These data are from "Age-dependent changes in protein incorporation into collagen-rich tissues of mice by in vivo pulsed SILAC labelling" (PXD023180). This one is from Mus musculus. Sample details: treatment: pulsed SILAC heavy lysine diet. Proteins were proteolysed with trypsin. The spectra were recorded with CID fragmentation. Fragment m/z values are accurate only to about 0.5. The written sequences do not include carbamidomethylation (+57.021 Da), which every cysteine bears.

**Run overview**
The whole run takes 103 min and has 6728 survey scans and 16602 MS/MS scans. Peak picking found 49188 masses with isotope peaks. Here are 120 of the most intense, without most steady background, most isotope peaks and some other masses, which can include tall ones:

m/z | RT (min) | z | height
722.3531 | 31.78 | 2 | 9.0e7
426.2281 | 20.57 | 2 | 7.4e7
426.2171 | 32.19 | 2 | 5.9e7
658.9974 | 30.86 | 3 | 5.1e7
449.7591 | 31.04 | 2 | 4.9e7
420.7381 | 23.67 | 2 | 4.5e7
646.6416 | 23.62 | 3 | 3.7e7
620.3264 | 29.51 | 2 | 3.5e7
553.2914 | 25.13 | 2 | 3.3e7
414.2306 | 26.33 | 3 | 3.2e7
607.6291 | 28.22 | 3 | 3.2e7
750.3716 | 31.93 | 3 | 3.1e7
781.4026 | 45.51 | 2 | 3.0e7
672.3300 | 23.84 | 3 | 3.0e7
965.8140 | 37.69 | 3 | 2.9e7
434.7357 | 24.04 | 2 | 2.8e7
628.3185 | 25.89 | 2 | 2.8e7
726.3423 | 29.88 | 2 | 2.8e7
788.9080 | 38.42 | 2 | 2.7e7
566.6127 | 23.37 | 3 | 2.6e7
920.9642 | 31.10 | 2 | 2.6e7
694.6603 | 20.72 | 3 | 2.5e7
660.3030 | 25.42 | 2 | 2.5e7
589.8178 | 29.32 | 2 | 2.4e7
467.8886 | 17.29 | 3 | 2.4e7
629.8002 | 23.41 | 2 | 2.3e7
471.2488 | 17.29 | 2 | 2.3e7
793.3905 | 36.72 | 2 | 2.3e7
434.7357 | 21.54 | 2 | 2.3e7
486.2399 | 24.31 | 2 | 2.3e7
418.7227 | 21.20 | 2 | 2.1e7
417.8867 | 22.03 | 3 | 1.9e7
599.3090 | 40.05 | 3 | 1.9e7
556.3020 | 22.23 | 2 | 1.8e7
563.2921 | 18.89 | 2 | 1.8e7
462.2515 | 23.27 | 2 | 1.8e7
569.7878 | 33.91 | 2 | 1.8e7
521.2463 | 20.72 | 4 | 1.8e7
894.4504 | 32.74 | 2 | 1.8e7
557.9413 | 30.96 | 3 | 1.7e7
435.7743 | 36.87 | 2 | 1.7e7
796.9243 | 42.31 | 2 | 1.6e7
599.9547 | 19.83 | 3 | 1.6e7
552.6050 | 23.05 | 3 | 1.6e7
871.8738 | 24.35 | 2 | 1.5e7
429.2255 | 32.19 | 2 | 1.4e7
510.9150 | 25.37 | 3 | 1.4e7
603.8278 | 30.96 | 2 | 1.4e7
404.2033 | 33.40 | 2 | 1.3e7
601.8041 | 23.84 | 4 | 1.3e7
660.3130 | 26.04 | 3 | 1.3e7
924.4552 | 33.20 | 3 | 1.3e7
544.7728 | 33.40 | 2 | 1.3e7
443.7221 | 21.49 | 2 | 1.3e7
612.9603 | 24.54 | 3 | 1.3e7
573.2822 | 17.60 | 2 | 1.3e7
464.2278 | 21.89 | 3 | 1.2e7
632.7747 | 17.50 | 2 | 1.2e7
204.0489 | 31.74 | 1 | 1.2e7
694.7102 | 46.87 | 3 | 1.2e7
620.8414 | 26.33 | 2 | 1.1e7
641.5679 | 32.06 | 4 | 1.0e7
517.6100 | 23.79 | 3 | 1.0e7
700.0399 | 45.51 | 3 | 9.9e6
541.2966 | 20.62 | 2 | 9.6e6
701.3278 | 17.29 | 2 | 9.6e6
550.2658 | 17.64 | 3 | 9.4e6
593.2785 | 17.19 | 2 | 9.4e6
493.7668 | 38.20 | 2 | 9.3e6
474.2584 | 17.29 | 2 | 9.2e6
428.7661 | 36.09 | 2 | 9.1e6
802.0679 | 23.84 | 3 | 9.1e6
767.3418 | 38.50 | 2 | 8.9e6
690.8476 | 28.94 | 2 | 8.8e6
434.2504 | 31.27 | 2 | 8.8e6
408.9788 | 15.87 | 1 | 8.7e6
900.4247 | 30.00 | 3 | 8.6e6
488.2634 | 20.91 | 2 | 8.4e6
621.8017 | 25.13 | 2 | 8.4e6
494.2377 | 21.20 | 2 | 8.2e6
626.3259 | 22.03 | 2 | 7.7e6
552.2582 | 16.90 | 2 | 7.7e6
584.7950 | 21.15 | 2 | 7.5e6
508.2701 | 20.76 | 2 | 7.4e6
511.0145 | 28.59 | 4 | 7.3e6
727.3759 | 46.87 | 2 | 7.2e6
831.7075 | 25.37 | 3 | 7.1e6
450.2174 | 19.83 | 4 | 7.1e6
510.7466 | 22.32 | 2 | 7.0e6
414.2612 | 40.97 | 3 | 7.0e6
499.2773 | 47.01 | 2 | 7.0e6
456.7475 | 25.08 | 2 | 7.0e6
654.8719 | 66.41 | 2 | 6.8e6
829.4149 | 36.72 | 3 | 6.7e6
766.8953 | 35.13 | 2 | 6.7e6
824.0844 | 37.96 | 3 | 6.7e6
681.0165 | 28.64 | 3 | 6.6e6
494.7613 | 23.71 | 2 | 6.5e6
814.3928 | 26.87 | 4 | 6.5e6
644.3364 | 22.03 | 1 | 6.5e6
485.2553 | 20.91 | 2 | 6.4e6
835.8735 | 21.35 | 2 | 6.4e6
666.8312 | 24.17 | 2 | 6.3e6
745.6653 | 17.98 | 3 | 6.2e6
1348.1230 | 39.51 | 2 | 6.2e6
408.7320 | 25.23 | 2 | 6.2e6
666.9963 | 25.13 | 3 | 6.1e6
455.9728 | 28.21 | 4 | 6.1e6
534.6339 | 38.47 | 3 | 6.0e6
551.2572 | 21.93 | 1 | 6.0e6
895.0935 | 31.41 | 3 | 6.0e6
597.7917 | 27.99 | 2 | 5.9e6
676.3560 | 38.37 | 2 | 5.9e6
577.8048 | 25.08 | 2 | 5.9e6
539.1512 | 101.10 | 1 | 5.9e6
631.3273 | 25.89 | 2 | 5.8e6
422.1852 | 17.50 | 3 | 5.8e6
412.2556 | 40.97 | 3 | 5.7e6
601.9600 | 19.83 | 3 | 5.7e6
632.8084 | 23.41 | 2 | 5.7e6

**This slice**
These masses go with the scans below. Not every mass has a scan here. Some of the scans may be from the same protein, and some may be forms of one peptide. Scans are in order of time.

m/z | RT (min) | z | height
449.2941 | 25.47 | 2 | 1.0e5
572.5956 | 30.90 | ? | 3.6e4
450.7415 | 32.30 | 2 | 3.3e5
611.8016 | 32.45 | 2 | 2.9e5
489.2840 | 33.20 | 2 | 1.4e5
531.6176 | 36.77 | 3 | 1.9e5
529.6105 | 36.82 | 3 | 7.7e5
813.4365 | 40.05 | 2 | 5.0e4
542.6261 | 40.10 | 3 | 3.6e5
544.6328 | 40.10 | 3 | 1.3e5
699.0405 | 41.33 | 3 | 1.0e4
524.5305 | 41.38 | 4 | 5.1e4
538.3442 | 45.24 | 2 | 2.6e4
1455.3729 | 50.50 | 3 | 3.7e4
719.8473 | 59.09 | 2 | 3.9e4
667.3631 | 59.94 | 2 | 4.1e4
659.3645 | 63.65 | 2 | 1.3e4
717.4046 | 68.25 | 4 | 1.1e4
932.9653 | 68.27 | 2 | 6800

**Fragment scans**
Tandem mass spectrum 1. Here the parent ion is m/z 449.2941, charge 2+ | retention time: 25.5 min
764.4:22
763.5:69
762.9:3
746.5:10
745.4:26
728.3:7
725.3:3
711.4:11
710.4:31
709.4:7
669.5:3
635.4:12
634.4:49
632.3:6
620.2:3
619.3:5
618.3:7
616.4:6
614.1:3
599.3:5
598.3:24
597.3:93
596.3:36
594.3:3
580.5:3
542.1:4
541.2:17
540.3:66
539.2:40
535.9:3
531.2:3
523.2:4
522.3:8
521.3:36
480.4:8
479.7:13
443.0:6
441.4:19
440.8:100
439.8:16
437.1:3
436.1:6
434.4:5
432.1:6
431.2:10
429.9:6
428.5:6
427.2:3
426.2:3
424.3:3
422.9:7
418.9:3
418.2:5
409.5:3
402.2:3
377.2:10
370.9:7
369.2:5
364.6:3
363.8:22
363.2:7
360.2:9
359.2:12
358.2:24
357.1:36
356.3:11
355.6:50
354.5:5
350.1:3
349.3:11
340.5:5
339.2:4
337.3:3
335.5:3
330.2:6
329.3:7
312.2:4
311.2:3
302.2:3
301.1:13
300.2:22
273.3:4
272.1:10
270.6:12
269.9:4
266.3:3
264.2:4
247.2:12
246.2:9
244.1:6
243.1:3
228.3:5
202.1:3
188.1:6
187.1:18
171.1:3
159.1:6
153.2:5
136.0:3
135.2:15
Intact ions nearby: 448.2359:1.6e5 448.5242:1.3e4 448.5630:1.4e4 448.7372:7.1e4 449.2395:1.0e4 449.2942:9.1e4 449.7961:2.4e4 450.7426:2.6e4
ID: K(+6.02)ELPSALK(+6.02) (0.99)
Protein: Annexin A2 (Anxa2, P07356)
Peak annotations: y1 at 153.2; y2 at 266.3; y3 at 337.3; y4 at 424.3; y5 at 521.3; y6 at 634.4; y7 at 763.5; b2 at 264.2; b3 at 377.2; b7 at 745.4; y1-H2O at 135.2; y6-H2O at 616.4; b2-H2O at 246.2; b2-NH3 at 247.2; a3 at 349.3; y5 M+1 at 522.3; y6 M+1 at 635.4; b7 M+1 at 746.5; y7 M+1 at 764.4

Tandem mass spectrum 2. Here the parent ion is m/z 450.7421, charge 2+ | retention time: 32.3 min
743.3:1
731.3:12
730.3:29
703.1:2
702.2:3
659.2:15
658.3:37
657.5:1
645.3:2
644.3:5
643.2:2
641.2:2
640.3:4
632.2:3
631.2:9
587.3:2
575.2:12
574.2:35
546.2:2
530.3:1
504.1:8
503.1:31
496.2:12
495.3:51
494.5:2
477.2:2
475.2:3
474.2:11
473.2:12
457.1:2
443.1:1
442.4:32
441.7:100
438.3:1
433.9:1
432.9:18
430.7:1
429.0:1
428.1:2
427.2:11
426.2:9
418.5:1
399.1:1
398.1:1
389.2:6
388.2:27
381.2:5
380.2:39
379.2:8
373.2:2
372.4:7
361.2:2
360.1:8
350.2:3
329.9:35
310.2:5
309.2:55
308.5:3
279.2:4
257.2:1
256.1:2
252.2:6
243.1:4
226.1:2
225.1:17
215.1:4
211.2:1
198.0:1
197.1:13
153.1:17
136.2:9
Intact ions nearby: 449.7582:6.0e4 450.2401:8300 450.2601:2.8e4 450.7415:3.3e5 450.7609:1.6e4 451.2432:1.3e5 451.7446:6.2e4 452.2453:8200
ID: ELYDAGVK(+6.02) (0.99)
Protein: Annexin A2 (Anxa2, P07356)
Peak annotations: y1 at 153.1; y2 at 252.2; y3 at 309.2; y4 at 380.2; y5 at 495.3; y6 at 658.3; y6 2+ at 329.9; b2 at 243.1; y6-H2O at 640.3; b2-H2O at 225.1; b3-H2O at 388.2; b4-H2O at 503.1; b5-H2O at 574.2; b6-H2O at 631.2; b7-H2O at 730.3; a2 at 215.1; precursor-H2O 2+ at 441.7; imm(Y) at 136.2; y4 M+1 at 381.2; y5 M+1 at 496.2; b4-H2O M+1 at 504.1; b5-H2O M+1 at 575.2; b6-H2O M+1 at 632.2; y6 M+1 at 659.2; b7-H2O M+1 at 731.3

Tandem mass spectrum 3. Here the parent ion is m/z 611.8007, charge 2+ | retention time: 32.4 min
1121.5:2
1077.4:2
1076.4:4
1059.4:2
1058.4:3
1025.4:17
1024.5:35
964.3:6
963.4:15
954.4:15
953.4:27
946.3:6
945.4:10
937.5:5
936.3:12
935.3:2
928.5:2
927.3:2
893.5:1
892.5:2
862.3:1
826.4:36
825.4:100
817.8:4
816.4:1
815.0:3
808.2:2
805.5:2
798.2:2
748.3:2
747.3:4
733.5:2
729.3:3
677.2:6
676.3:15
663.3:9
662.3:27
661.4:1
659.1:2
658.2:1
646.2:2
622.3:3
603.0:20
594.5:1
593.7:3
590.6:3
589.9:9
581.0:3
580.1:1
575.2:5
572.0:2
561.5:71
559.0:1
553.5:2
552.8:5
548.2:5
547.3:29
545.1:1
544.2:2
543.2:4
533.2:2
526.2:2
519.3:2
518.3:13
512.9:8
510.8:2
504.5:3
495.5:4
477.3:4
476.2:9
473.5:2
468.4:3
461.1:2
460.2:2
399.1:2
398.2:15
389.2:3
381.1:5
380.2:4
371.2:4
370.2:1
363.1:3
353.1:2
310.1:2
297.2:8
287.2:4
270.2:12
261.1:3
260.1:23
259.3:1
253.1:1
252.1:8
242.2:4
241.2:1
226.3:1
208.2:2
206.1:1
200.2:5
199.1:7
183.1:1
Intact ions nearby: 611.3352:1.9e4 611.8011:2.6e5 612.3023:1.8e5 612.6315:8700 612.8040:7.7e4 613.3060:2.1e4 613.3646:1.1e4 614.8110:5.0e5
ID: TPAQYDASELK (0.99)
Protein: Annexin A2 (Anxa2, P07356)
Peak annotations: y2 at 260.1; y3 at 389.2; y4 at 476.2; y5 at 547.3; y6 at 662.3; y7 at 825.4; y8 at 953.4; y9 at 1024.5; y10 2+ at 561.5; b2 at 199.1; b3 at 270.2; b4 at 398.2; b6 at 676.3; b7 at 747.3; b9 at 963.4; b10 at 1076.4; y3-H2O at 371.2; y8-NH3 at 936.3; b3-H2O at 252.1; b4-H2O at 380.2; b4-NH3 at 381.1; b5-H2O at 543.2; b7-H2O at 729.3; b9-H2O at 945.4; b10-H2O at 1058.4; precursor-H2O 2+ at 603.0; b4 M+1 at 399.1; y5 M+1 at 548.2; y6 M+1 at 663.3; b6 M+1 at 677.2; b7 M+1 at 748.3; y7 M+1 at 826.4; y8-NH3 M+1 at 937.5; y8 M+1 at 954.4; b9 M+1 at 964.3; y9 M+1 at 1025.4; b10 M+1 at 1077.4

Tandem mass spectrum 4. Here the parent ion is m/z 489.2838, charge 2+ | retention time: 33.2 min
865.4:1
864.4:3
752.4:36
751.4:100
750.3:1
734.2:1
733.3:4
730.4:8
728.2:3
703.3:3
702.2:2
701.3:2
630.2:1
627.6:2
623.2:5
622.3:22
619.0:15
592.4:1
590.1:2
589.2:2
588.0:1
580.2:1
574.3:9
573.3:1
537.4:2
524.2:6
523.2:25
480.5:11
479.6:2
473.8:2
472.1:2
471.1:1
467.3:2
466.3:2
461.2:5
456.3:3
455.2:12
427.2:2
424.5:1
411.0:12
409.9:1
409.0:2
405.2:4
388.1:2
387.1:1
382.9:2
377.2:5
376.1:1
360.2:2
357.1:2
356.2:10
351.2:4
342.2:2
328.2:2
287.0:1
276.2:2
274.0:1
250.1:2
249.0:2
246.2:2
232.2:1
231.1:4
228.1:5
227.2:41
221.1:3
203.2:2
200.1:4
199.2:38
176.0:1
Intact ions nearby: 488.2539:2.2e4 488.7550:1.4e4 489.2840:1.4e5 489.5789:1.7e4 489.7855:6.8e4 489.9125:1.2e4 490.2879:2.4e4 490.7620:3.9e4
ID: IIEVGDTPK(+6.02) (0.99)
Protein: Protein transport protein Sec61 subunit alpha isoform 1 (Sec61a1, P61620) (or a close relative)
Peak annotations: y2 at 250.1; y3 at 351.2; y4 at 466.3; y5 at 523.2; y6 at 622.3; y7 at 751.4; y8 at 864.4; b2 at 227.2; b3 at 356.2; b4 at 455.2; b7 at 728.2; y7-H2O at 733.3; a2 at 199.2; precursor-H2O 2+ at 480.5; b3 M+1 at 357.1; b4 M+1 at 456.3; y5 M+1 at 524.2; y6 M+1 at 623.2; y7-H2O M+1 at 734.2; y7 M+1 at 752.4; y8 M+1 at 865.4

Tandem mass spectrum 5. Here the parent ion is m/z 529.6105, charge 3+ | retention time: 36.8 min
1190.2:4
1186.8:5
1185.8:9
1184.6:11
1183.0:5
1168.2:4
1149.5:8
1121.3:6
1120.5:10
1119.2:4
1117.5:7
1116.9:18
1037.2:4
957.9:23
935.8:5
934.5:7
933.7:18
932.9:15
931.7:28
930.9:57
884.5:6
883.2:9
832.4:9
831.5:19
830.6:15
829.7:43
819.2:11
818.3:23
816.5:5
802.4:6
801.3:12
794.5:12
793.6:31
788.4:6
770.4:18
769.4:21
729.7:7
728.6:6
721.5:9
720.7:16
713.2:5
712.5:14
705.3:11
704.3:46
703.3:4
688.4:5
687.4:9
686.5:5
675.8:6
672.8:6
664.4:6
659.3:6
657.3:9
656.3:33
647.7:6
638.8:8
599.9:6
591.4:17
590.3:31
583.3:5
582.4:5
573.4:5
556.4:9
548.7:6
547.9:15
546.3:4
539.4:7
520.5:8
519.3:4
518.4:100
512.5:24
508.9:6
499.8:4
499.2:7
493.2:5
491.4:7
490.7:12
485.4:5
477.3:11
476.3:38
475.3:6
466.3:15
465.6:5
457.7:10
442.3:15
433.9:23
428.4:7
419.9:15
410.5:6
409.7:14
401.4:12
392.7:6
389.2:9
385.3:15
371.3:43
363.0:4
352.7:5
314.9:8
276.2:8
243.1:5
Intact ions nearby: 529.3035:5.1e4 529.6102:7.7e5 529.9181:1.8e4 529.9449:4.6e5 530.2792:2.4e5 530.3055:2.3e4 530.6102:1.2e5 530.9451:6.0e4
ID: LEHLYLNNNSIEK (0.99)
Protein: Prolargin (Prelp, Q9JK53)
Peak annotations: y2 at 276.2; y3 at 389.2; y4 at 476.3; y5 at 590.3; y6 at 704.3; y6 2+ at 352.7; y7 at 818.3; y7 2+ at 409.7; y8 2+ at 466.3; b2 at 243.1; b6 at 769.4; b6 2+ at 385.3; b7 2+ at 442.3; b9 2+ at 556.4; b10 2+ at 599.9; b12 2+ at 720.7; y6-NH3 at 687.4; y7-NH3 at 801.3; b4-H2O at 475.3; b5 or b11 2+ at 656.3; y4 M+1 at 477.3; y6-NH3 M+1 at 688.4; y6 M+1 at 705.3; y7-NH3 M+1 at 802.4; y7 M+1 at 819.2

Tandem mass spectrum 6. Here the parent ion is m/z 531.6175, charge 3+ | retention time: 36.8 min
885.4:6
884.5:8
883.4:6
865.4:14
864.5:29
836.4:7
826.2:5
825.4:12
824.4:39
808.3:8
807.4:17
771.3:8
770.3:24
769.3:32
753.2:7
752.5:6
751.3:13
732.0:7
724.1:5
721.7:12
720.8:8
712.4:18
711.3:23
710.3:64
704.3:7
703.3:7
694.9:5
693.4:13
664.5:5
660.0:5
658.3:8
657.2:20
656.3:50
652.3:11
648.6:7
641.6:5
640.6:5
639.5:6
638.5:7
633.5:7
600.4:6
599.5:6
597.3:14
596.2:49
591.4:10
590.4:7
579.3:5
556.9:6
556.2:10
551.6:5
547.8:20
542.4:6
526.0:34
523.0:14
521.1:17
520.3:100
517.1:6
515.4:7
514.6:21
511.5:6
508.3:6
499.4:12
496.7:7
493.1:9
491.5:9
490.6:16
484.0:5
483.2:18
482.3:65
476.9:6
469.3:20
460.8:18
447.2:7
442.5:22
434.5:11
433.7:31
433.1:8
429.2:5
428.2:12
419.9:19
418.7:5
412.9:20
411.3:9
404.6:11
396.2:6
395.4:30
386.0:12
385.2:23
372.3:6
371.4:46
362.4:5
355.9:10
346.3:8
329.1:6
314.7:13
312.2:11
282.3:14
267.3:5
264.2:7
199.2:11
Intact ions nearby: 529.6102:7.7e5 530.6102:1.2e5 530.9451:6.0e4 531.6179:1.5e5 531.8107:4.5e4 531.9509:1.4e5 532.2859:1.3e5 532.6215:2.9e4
Against scan 5, the neutral mass is about 6.02 Da heavier. Shared peaks include scan 5's b6, b6 2+, b7 2+, b9 2+ and b12 2+. Shifted by that mass, divided by the ion's charge: scan 5's y2 to 282.3, y4 to 482.3, y5 to 596.2, y6 to 710.3, y6 2+ to 355.9.
ID: LEHLYLNNNSIEK(+6.02) (0.99)
Protein: Prolargin (Prelp, Q9JK53)
Peak annotations: y2 at 282.3; y4 at 482.3; y5 at 596.2; y6 at 710.3; y6 2+ at 355.9; y7 at 824.4; y7 2+ at 412.9; y8 2+ at 469.3; b6 at 769.3; b6 2+ at 385.2; b7 at 883.4; b7 2+ at 442.5; b8 2+ at 499.4; b9 2+ at 556.2; b12 2+ at 720.8; y5-NH3 at 579.3; b5 or b11 2+ at 656.3; y4 M+1 at 483.2; y5 M+1 at 597.3; y6 M+1 at 711.3; y7 M+1 at 825.4

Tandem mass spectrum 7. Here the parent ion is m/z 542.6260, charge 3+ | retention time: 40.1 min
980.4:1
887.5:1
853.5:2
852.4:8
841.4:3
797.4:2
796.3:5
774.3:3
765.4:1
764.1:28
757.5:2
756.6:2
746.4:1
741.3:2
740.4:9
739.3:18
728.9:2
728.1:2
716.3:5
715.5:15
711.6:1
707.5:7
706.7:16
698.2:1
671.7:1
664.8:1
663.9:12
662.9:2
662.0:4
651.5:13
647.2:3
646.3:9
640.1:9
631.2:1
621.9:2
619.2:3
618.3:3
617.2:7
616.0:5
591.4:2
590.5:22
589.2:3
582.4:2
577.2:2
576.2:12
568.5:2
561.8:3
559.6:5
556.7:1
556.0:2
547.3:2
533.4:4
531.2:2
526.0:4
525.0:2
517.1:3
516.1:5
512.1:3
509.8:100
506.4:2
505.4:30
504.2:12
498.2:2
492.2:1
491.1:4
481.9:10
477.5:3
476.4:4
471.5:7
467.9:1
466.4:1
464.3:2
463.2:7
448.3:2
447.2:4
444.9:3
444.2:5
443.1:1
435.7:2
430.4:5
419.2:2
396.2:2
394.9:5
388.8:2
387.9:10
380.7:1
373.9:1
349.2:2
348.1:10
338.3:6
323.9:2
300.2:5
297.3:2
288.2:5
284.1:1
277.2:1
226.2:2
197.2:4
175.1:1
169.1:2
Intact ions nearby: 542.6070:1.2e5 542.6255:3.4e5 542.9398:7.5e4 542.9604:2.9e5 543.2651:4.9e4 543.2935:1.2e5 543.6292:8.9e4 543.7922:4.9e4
ID: VPQAIHQLYLDSNK (0.99)
Protein: Prolargin (Prelp, Q9JK53)
Peak annotations: y3 at 348.1; y4 at 463.2; y5 at 576.2; y6 at 739.3; y7 at 852.4; y11 2+ at 651.5; y12 2+ at 715.5; y13 2+ at 764.1; y13 3+ at 509.8; b2 at 197.2; b6 at 646.3; b7 at 774.3; b7 2+ at 387.9; b8 2+ at 444.2; b11 2+ at 640.1; y4 M+1 at 464.3; y5 M+1 at 577.2; b6 M+1 at 647.2; y7 M+1 at 853.5

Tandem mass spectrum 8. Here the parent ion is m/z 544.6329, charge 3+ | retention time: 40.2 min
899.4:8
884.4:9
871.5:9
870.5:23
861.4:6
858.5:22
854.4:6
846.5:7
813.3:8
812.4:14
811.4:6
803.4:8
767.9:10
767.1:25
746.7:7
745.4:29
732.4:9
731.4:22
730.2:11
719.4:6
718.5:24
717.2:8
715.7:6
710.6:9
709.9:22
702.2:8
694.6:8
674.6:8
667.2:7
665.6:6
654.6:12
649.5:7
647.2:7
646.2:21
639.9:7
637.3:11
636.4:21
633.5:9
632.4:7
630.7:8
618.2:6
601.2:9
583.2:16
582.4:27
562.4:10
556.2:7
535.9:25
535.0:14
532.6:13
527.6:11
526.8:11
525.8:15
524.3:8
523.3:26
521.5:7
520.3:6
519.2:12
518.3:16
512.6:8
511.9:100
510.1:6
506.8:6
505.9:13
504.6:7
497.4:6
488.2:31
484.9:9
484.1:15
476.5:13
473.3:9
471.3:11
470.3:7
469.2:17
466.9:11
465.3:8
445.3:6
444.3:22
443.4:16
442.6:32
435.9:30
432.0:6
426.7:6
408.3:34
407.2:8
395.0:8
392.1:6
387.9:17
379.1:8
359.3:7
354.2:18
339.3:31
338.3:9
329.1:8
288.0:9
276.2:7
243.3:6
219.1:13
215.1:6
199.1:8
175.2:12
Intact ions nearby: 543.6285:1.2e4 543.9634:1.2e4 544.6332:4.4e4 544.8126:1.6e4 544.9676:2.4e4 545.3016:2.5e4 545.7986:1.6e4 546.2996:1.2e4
Against scan 7, this peptide measures about 6.02 Da heavier. The peaks in common include scan 7's b7 2+, b8 2+ and b11 2+. Moved by the same mass, divided by the ion's charge: that scan's y3 to 354.2, y4 to 469.2, y6 to 745.4, y7 to 858.5, y11 2+ to 654.6.
ID: VPQAIHQLYLDSNK(+6.02) (0.99)
Protein: Prolargin (Prelp, Q9JK53)
Peak annotations: y3 at 354.2; y4 at 469.2; y6 at 745.4; y7 at 858.5; y9 2+ at 562.4; y11 2+ at 654.6; y12 2+ at 718.5; y13 2+ at 767.1; y13 3+ at 511.9; b7 2+ at 387.9; b8 2+ at 444.3; b9 2+ at 525.8; b11 2+ at 639.9; b10 2+ or y5 at 582.4; y4 M+1 at 470.3

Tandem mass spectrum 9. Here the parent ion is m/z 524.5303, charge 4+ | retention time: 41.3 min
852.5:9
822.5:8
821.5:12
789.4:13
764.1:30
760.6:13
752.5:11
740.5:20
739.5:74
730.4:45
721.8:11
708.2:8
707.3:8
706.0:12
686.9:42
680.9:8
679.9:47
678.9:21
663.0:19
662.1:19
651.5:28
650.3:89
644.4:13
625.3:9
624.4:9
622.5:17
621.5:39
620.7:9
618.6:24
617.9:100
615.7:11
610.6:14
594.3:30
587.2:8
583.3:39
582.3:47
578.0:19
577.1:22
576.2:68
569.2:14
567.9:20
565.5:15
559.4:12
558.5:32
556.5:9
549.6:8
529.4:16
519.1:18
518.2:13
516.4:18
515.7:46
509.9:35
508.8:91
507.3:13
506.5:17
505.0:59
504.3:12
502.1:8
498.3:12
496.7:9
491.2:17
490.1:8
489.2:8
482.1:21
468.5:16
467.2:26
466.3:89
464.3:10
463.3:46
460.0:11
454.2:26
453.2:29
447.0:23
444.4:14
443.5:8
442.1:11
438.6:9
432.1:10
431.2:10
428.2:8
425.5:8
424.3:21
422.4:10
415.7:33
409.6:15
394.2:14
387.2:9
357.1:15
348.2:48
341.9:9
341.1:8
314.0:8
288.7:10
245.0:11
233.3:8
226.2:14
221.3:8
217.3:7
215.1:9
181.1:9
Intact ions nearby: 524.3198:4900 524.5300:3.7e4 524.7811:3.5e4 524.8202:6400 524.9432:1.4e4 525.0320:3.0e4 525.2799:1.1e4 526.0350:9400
Relative to scan 7, the neutral mass is about 469.24 Da heavier. Shared peaks include scan 7's y3, y4, y5, y6, y7 and y13 2+.
ID: M(+15.99)PPKVPQAIHQLYLDSNK (0.99)
Protein: Prolargin (Prelp, Q9JK53)
Peak annotations: y3 at 348.2; y4 at 463.3; y5 at 576.2; y6 at 739.5; y7 at 852.5; y13 2+ at 764.1; y16 3+ at 617.9; y17 3+ at 650.3; b2 at 245.0; b5 at 569.2; b9 2+ at 490.1; b10 2+ at 558.5; b13 2+ at 760.6; a2 at 217.3; y4 M+1 at 464.3; y5 M+1 at 577.1; y6 M+1 at 740.5

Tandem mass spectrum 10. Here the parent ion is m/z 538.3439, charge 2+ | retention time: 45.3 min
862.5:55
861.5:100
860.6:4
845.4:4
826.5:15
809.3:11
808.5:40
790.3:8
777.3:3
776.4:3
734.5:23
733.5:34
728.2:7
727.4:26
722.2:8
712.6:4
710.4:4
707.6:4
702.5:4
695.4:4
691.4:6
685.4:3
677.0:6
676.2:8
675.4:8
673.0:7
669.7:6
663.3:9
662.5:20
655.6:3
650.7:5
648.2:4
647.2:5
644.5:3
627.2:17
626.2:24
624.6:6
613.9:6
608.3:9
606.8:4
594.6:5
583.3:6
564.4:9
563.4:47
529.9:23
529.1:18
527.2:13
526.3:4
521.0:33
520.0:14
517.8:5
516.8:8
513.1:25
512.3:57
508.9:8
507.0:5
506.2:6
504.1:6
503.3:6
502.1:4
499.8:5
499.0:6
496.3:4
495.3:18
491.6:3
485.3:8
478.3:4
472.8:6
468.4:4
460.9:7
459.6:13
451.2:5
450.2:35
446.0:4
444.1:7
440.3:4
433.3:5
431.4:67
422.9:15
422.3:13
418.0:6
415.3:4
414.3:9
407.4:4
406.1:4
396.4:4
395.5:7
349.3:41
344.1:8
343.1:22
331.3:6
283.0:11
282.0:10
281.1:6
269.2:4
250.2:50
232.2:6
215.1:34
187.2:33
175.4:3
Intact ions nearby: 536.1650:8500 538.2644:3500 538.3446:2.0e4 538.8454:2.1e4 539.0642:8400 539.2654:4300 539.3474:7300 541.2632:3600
ID: TIQAVLTVPK(+6.02) (0.99)
Protein: Pigment epithelium-derived factor (Serpinf1, P97298)
Peak annotations: y2 at 250.2; y3 at 349.3; y4 at 450.2; y5 at 563.4; y6 at 662.5; y7 at 733.5; y8 at 861.5; y8 2+ at 431.4; b2 at 215.1; b3 at 343.1; b4 at 414.3; b6 at 626.2; b7 at 727.4; b8 at 826.5; y2-H2O at 232.2; y3-H2O at 331.3; y4-NH3 at 433.3; b5-H2O at 495.3; b6-H2O at 608.3; b7-NH3 at 710.4; b8-H2O at 808.5; a2 at 187.2; y4 M+1 at 451.2; y5 M+1 at 564.4; y6 M+1 at 663.3; b7 M+1 at 728.2; b8-H2O M+1 at 809.3; y8 M+1 at 862.5

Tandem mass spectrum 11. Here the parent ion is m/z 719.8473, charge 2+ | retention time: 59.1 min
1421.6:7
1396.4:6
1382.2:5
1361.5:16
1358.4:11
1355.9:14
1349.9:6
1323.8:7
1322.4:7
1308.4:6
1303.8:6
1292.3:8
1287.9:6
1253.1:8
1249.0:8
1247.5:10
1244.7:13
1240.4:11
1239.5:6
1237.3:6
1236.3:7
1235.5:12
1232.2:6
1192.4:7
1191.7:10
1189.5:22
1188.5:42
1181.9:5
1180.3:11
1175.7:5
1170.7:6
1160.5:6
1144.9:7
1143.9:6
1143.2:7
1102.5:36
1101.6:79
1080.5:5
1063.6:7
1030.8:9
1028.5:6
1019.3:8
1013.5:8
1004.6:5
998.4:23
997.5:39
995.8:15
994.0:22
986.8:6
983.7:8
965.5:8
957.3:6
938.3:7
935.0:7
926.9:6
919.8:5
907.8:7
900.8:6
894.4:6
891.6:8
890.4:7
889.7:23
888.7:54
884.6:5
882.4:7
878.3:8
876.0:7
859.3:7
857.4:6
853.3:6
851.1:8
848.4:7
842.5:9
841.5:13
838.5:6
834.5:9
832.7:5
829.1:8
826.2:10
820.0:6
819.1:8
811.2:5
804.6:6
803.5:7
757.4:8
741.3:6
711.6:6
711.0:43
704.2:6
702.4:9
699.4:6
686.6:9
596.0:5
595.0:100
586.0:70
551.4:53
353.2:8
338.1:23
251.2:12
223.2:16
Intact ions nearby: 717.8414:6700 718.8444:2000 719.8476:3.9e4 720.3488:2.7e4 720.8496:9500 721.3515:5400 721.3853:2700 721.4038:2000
ID: SYSPYDMLESIK(+6.02) (0.99)
Protein: Annexin A2 (Anxa2, P07356)
Peak annotations: y3 at 353.2; y7 at 841.5; y8 at 1004.6; y9 at 1101.6; y9 2+ at 551.4; y10 at 1188.5; y10 2+ at 595.0; b2 at 251.2; b3 at 338.1; b8 at 957.3; y10-H2O at 1170.7; y10-H2O 2+ at 586.0; b7-H2O at 826.2; a2 at 223.2; precursor-H2O 2+ at 711.0; y7 M+1 at 842.5; y9 M+1 at 1102.5; y10 M+1 at 1189.5

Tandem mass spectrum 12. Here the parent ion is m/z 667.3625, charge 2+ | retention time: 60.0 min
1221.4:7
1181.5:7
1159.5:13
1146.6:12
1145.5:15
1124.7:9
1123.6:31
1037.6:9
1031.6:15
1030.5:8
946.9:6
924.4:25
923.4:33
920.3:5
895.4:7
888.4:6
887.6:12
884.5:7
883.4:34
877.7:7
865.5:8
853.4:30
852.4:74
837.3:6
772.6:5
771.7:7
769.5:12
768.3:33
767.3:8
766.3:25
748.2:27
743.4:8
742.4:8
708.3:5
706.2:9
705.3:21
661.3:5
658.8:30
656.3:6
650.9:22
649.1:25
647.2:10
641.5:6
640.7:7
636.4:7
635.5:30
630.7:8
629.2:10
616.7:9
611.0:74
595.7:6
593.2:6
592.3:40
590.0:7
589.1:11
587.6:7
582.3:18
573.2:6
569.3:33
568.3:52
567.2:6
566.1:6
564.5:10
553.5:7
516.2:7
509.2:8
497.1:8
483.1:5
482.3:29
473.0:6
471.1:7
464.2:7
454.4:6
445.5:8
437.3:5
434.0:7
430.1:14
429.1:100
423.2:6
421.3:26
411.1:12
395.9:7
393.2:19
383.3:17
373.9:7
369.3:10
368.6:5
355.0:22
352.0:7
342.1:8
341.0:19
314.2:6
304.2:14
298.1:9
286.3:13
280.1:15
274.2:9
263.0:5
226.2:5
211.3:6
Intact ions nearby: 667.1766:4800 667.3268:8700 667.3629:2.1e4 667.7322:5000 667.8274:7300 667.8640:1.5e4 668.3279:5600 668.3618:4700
ID: LPSLAFLYM(+15.99)EK(+6.02) (0.99)
Protein: Prolargin (Prelp, Q9JK53)
Peak annotations: y3 at 429.1; y4 at 592.3; y5 at 705.3; y6 at 852.4; y7 at 923.4; y9 at 1123.6; y10 2+ at 611.0; b2 at 211.3; b3 at 298.1; b5 at 482.3; b6 at 629.2; b7 at 742.4; b10 at 1181.5; b3-H2O at 280.1; b4-H2O at 393.2; b5-H2O at 464.2; a4 at 383.3; precursor-H2O 2+ at 658.8; y3 M+1 at 430.1; y4 M+1 at 593.2; y5 M+1 at 706.2; y6 M+1 at 853.4; y7 M+1 at 924.4; y9 M+1 at 1124.7

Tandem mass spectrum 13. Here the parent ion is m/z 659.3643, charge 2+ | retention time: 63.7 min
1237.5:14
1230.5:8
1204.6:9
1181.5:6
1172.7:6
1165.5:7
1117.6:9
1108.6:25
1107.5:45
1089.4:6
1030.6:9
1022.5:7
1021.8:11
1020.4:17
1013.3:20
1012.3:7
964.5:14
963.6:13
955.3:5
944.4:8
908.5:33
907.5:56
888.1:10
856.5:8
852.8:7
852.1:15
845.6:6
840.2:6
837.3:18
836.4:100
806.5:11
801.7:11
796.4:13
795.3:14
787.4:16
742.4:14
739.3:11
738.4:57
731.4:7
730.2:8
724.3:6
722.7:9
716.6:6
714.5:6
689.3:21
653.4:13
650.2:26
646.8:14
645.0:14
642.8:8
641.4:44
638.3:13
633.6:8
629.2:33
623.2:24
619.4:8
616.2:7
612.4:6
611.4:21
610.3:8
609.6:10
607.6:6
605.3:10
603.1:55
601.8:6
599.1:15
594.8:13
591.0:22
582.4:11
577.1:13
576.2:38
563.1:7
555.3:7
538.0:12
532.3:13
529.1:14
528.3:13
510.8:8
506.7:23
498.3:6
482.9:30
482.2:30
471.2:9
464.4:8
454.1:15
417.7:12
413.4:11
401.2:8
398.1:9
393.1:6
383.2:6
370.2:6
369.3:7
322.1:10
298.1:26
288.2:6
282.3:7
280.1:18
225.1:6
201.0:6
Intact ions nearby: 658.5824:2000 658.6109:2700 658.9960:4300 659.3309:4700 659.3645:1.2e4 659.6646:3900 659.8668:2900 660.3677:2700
Relative to scan 12, this peptide measures about 16.00 Da lighter. Shared peaks include scan 12's b3, b5, b6 and b7. Shifted by that mass: that scan's b10 to 1165.5, y4 to 576.2, y5 to 689.3, y6 to 836.4, y7 to 907.5.
ID: LPSLAFLYMEK(+6.02) (0.99)
Protein: Prolargin (Prelp, Q9JK53)
Peak annotations: y2 at 282.3; y4 at 576.2; y5 at 689.3; y6 at 836.4; y7 at 907.5; y7 2+ at 454.1; y8 at 1020.4; y8 2+ at 510.8; y9 at 1107.5; y10 at 1204.6; y10 2+ at 603.1; b3 at 298.1; b5 at 482.2; b6 at 629.2; b7 at 742.4; b10 at 1165.5; y9-H2O at 1089.4; b3-H2O at 280.1; b4-H2O at 393.1; b5-H2O at 464.4; b7-H2O at 724.3; a4 at 383.2; precursor-H2O 2+ at 650.2; y4 M+1 at 577.1; y6 M+1 at 837.3; y7 M+1 at 908.5; y9 M+1 at 1108.6

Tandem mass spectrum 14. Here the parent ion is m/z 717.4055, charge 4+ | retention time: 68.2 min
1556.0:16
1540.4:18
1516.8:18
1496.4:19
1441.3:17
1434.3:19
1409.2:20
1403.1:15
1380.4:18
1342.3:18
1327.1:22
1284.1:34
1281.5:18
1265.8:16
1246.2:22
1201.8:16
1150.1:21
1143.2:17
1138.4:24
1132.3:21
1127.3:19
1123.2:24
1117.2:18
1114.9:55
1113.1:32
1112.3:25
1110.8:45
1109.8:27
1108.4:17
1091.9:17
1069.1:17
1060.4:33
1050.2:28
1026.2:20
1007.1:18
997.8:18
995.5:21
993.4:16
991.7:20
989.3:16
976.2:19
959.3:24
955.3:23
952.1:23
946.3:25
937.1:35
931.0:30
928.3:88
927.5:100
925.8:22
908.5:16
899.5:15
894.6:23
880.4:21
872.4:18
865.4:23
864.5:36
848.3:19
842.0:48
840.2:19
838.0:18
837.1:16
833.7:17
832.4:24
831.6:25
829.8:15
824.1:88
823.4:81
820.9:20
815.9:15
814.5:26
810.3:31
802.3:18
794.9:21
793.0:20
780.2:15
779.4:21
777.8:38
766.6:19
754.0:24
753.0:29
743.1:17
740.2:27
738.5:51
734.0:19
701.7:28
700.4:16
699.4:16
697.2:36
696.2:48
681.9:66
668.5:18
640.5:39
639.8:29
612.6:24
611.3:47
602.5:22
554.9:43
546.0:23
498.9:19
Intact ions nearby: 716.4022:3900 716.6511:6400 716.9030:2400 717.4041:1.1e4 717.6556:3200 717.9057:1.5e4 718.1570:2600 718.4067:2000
ID: SALSGHLETVILGLLK(+6.02)TPAQYDASELK(+6.02) (0.99)
Protein: Annexin A2 (Anxa2, P07356)
Peak annotations: y6 at 668.5; y7 at 831.6; y8 at 959.3; y12 2+ at 681.9; y13 2+ at 738.5; y14 2+ at 794.9; y15 2+ at 823.4; b10 at 995.5; b11 2+ at 554.9; b12 2+ at 611.3; b13 2+ at 639.8; b14 2+ at 696.2; b15 2+ at 753.0

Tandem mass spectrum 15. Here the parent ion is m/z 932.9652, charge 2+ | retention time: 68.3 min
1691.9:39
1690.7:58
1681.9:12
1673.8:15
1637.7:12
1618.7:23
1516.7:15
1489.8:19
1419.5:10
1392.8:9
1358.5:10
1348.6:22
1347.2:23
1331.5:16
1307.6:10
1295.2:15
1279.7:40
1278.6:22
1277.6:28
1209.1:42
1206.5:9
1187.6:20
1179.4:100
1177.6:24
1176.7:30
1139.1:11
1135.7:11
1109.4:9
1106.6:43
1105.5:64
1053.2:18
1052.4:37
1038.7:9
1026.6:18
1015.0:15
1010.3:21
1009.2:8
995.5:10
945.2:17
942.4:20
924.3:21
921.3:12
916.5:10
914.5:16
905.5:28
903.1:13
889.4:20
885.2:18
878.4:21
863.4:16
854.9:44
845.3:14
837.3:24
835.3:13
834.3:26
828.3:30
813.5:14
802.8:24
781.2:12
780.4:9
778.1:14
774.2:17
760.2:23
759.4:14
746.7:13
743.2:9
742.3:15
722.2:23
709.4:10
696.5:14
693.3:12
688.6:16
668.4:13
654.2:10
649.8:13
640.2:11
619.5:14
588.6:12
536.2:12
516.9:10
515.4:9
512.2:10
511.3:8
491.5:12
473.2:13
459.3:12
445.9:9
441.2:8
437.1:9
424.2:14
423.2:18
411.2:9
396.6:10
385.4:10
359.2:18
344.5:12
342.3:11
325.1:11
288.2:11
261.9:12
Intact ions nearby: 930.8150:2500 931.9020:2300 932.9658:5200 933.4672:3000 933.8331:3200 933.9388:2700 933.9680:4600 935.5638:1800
ID: CAVDAATAYENILNAIR (0.99)
Protein: Laminin subunit alpha-3 (Lama3, Q61789)
Peak annotations: y2 at 288.2; y3 at 359.2; y4 at 473.2; y7 at 813.5; y8 at 942.4; y9 at 1105.5; y10 at 1176.7; y11 at 1277.6; y12 at 1348.6; y13 at 1419.5; b4 at 445.9; b8 at 760.2; b10 at 1052.4; b12 at 1279.7; b16 at 1690.7; b8-H2O at 742.3; b8-H2O M+1 at 743.2; y9 M+1 at 1106.6; y10 M+1 at 1177.6; y11 M+1 at 1278.6; b16 M+1 at 1691.9

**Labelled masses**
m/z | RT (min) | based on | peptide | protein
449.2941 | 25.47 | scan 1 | K(+6.02)ELPSALK(+6.02) | Anxa2
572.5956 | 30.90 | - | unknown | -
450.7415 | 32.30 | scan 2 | ELYDAGVK(+6.02) | Anxa2
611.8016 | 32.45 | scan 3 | TPAQYDASELK | Anxa2
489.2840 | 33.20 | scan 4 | IIEVGDTPK(+6.02) | Sec61a1 (or a close relative)
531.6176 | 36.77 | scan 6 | LEHLYLNNNSIEK(+6.02) | Prelp
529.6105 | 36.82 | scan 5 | LEHLYLNNNSIEK | Prelp
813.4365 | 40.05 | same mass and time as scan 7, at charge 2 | VPQAIHQLYLDSNK | Prelp
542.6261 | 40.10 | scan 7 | VPQAIHQLYLDSNK | Prelp
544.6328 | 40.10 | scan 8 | VPQAIHQLYLDSNK(+6.02) | Prelp
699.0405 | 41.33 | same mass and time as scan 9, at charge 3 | M(+15.99)PPKVPQAIHQLYLDSNK | Prelp
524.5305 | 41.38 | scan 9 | M(+15.99)PPKVPQAIHQLYLDSNK | Prelp
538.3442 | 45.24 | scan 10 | TIQAVLTVPK(+6.02) | Serpinf1
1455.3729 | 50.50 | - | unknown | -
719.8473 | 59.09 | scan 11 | SYSPYDMLESIK(+6.02) | Anxa2
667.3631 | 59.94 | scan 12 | LPSLAFLYM(+15.99)EK(+6.02) | Prelp
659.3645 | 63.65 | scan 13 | LPSLAFLYMEK(+6.02) | Prelp
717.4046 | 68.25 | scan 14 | SALSGHLETVILGLLK(+6.02)TPAQYDASELK(+6.02) | Anxa2
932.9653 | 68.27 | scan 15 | CAVDAATAYENILNAIR | Lama3

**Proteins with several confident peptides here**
- Scans 1, 2, 3, 11 and 14: 5 peptides of Annexin A2 (Anxa2, P07356). These scans cover residues 81-115, 197-204 and 234-245 of its 339 residues.
- Scans 5, 6, 7, 8, 9, 12 and 13: 4 peptides of Prolargin (Prelp, Q9JK53). These scans cover residues 145-155, 232-249 and 309-321 of its 378 residues.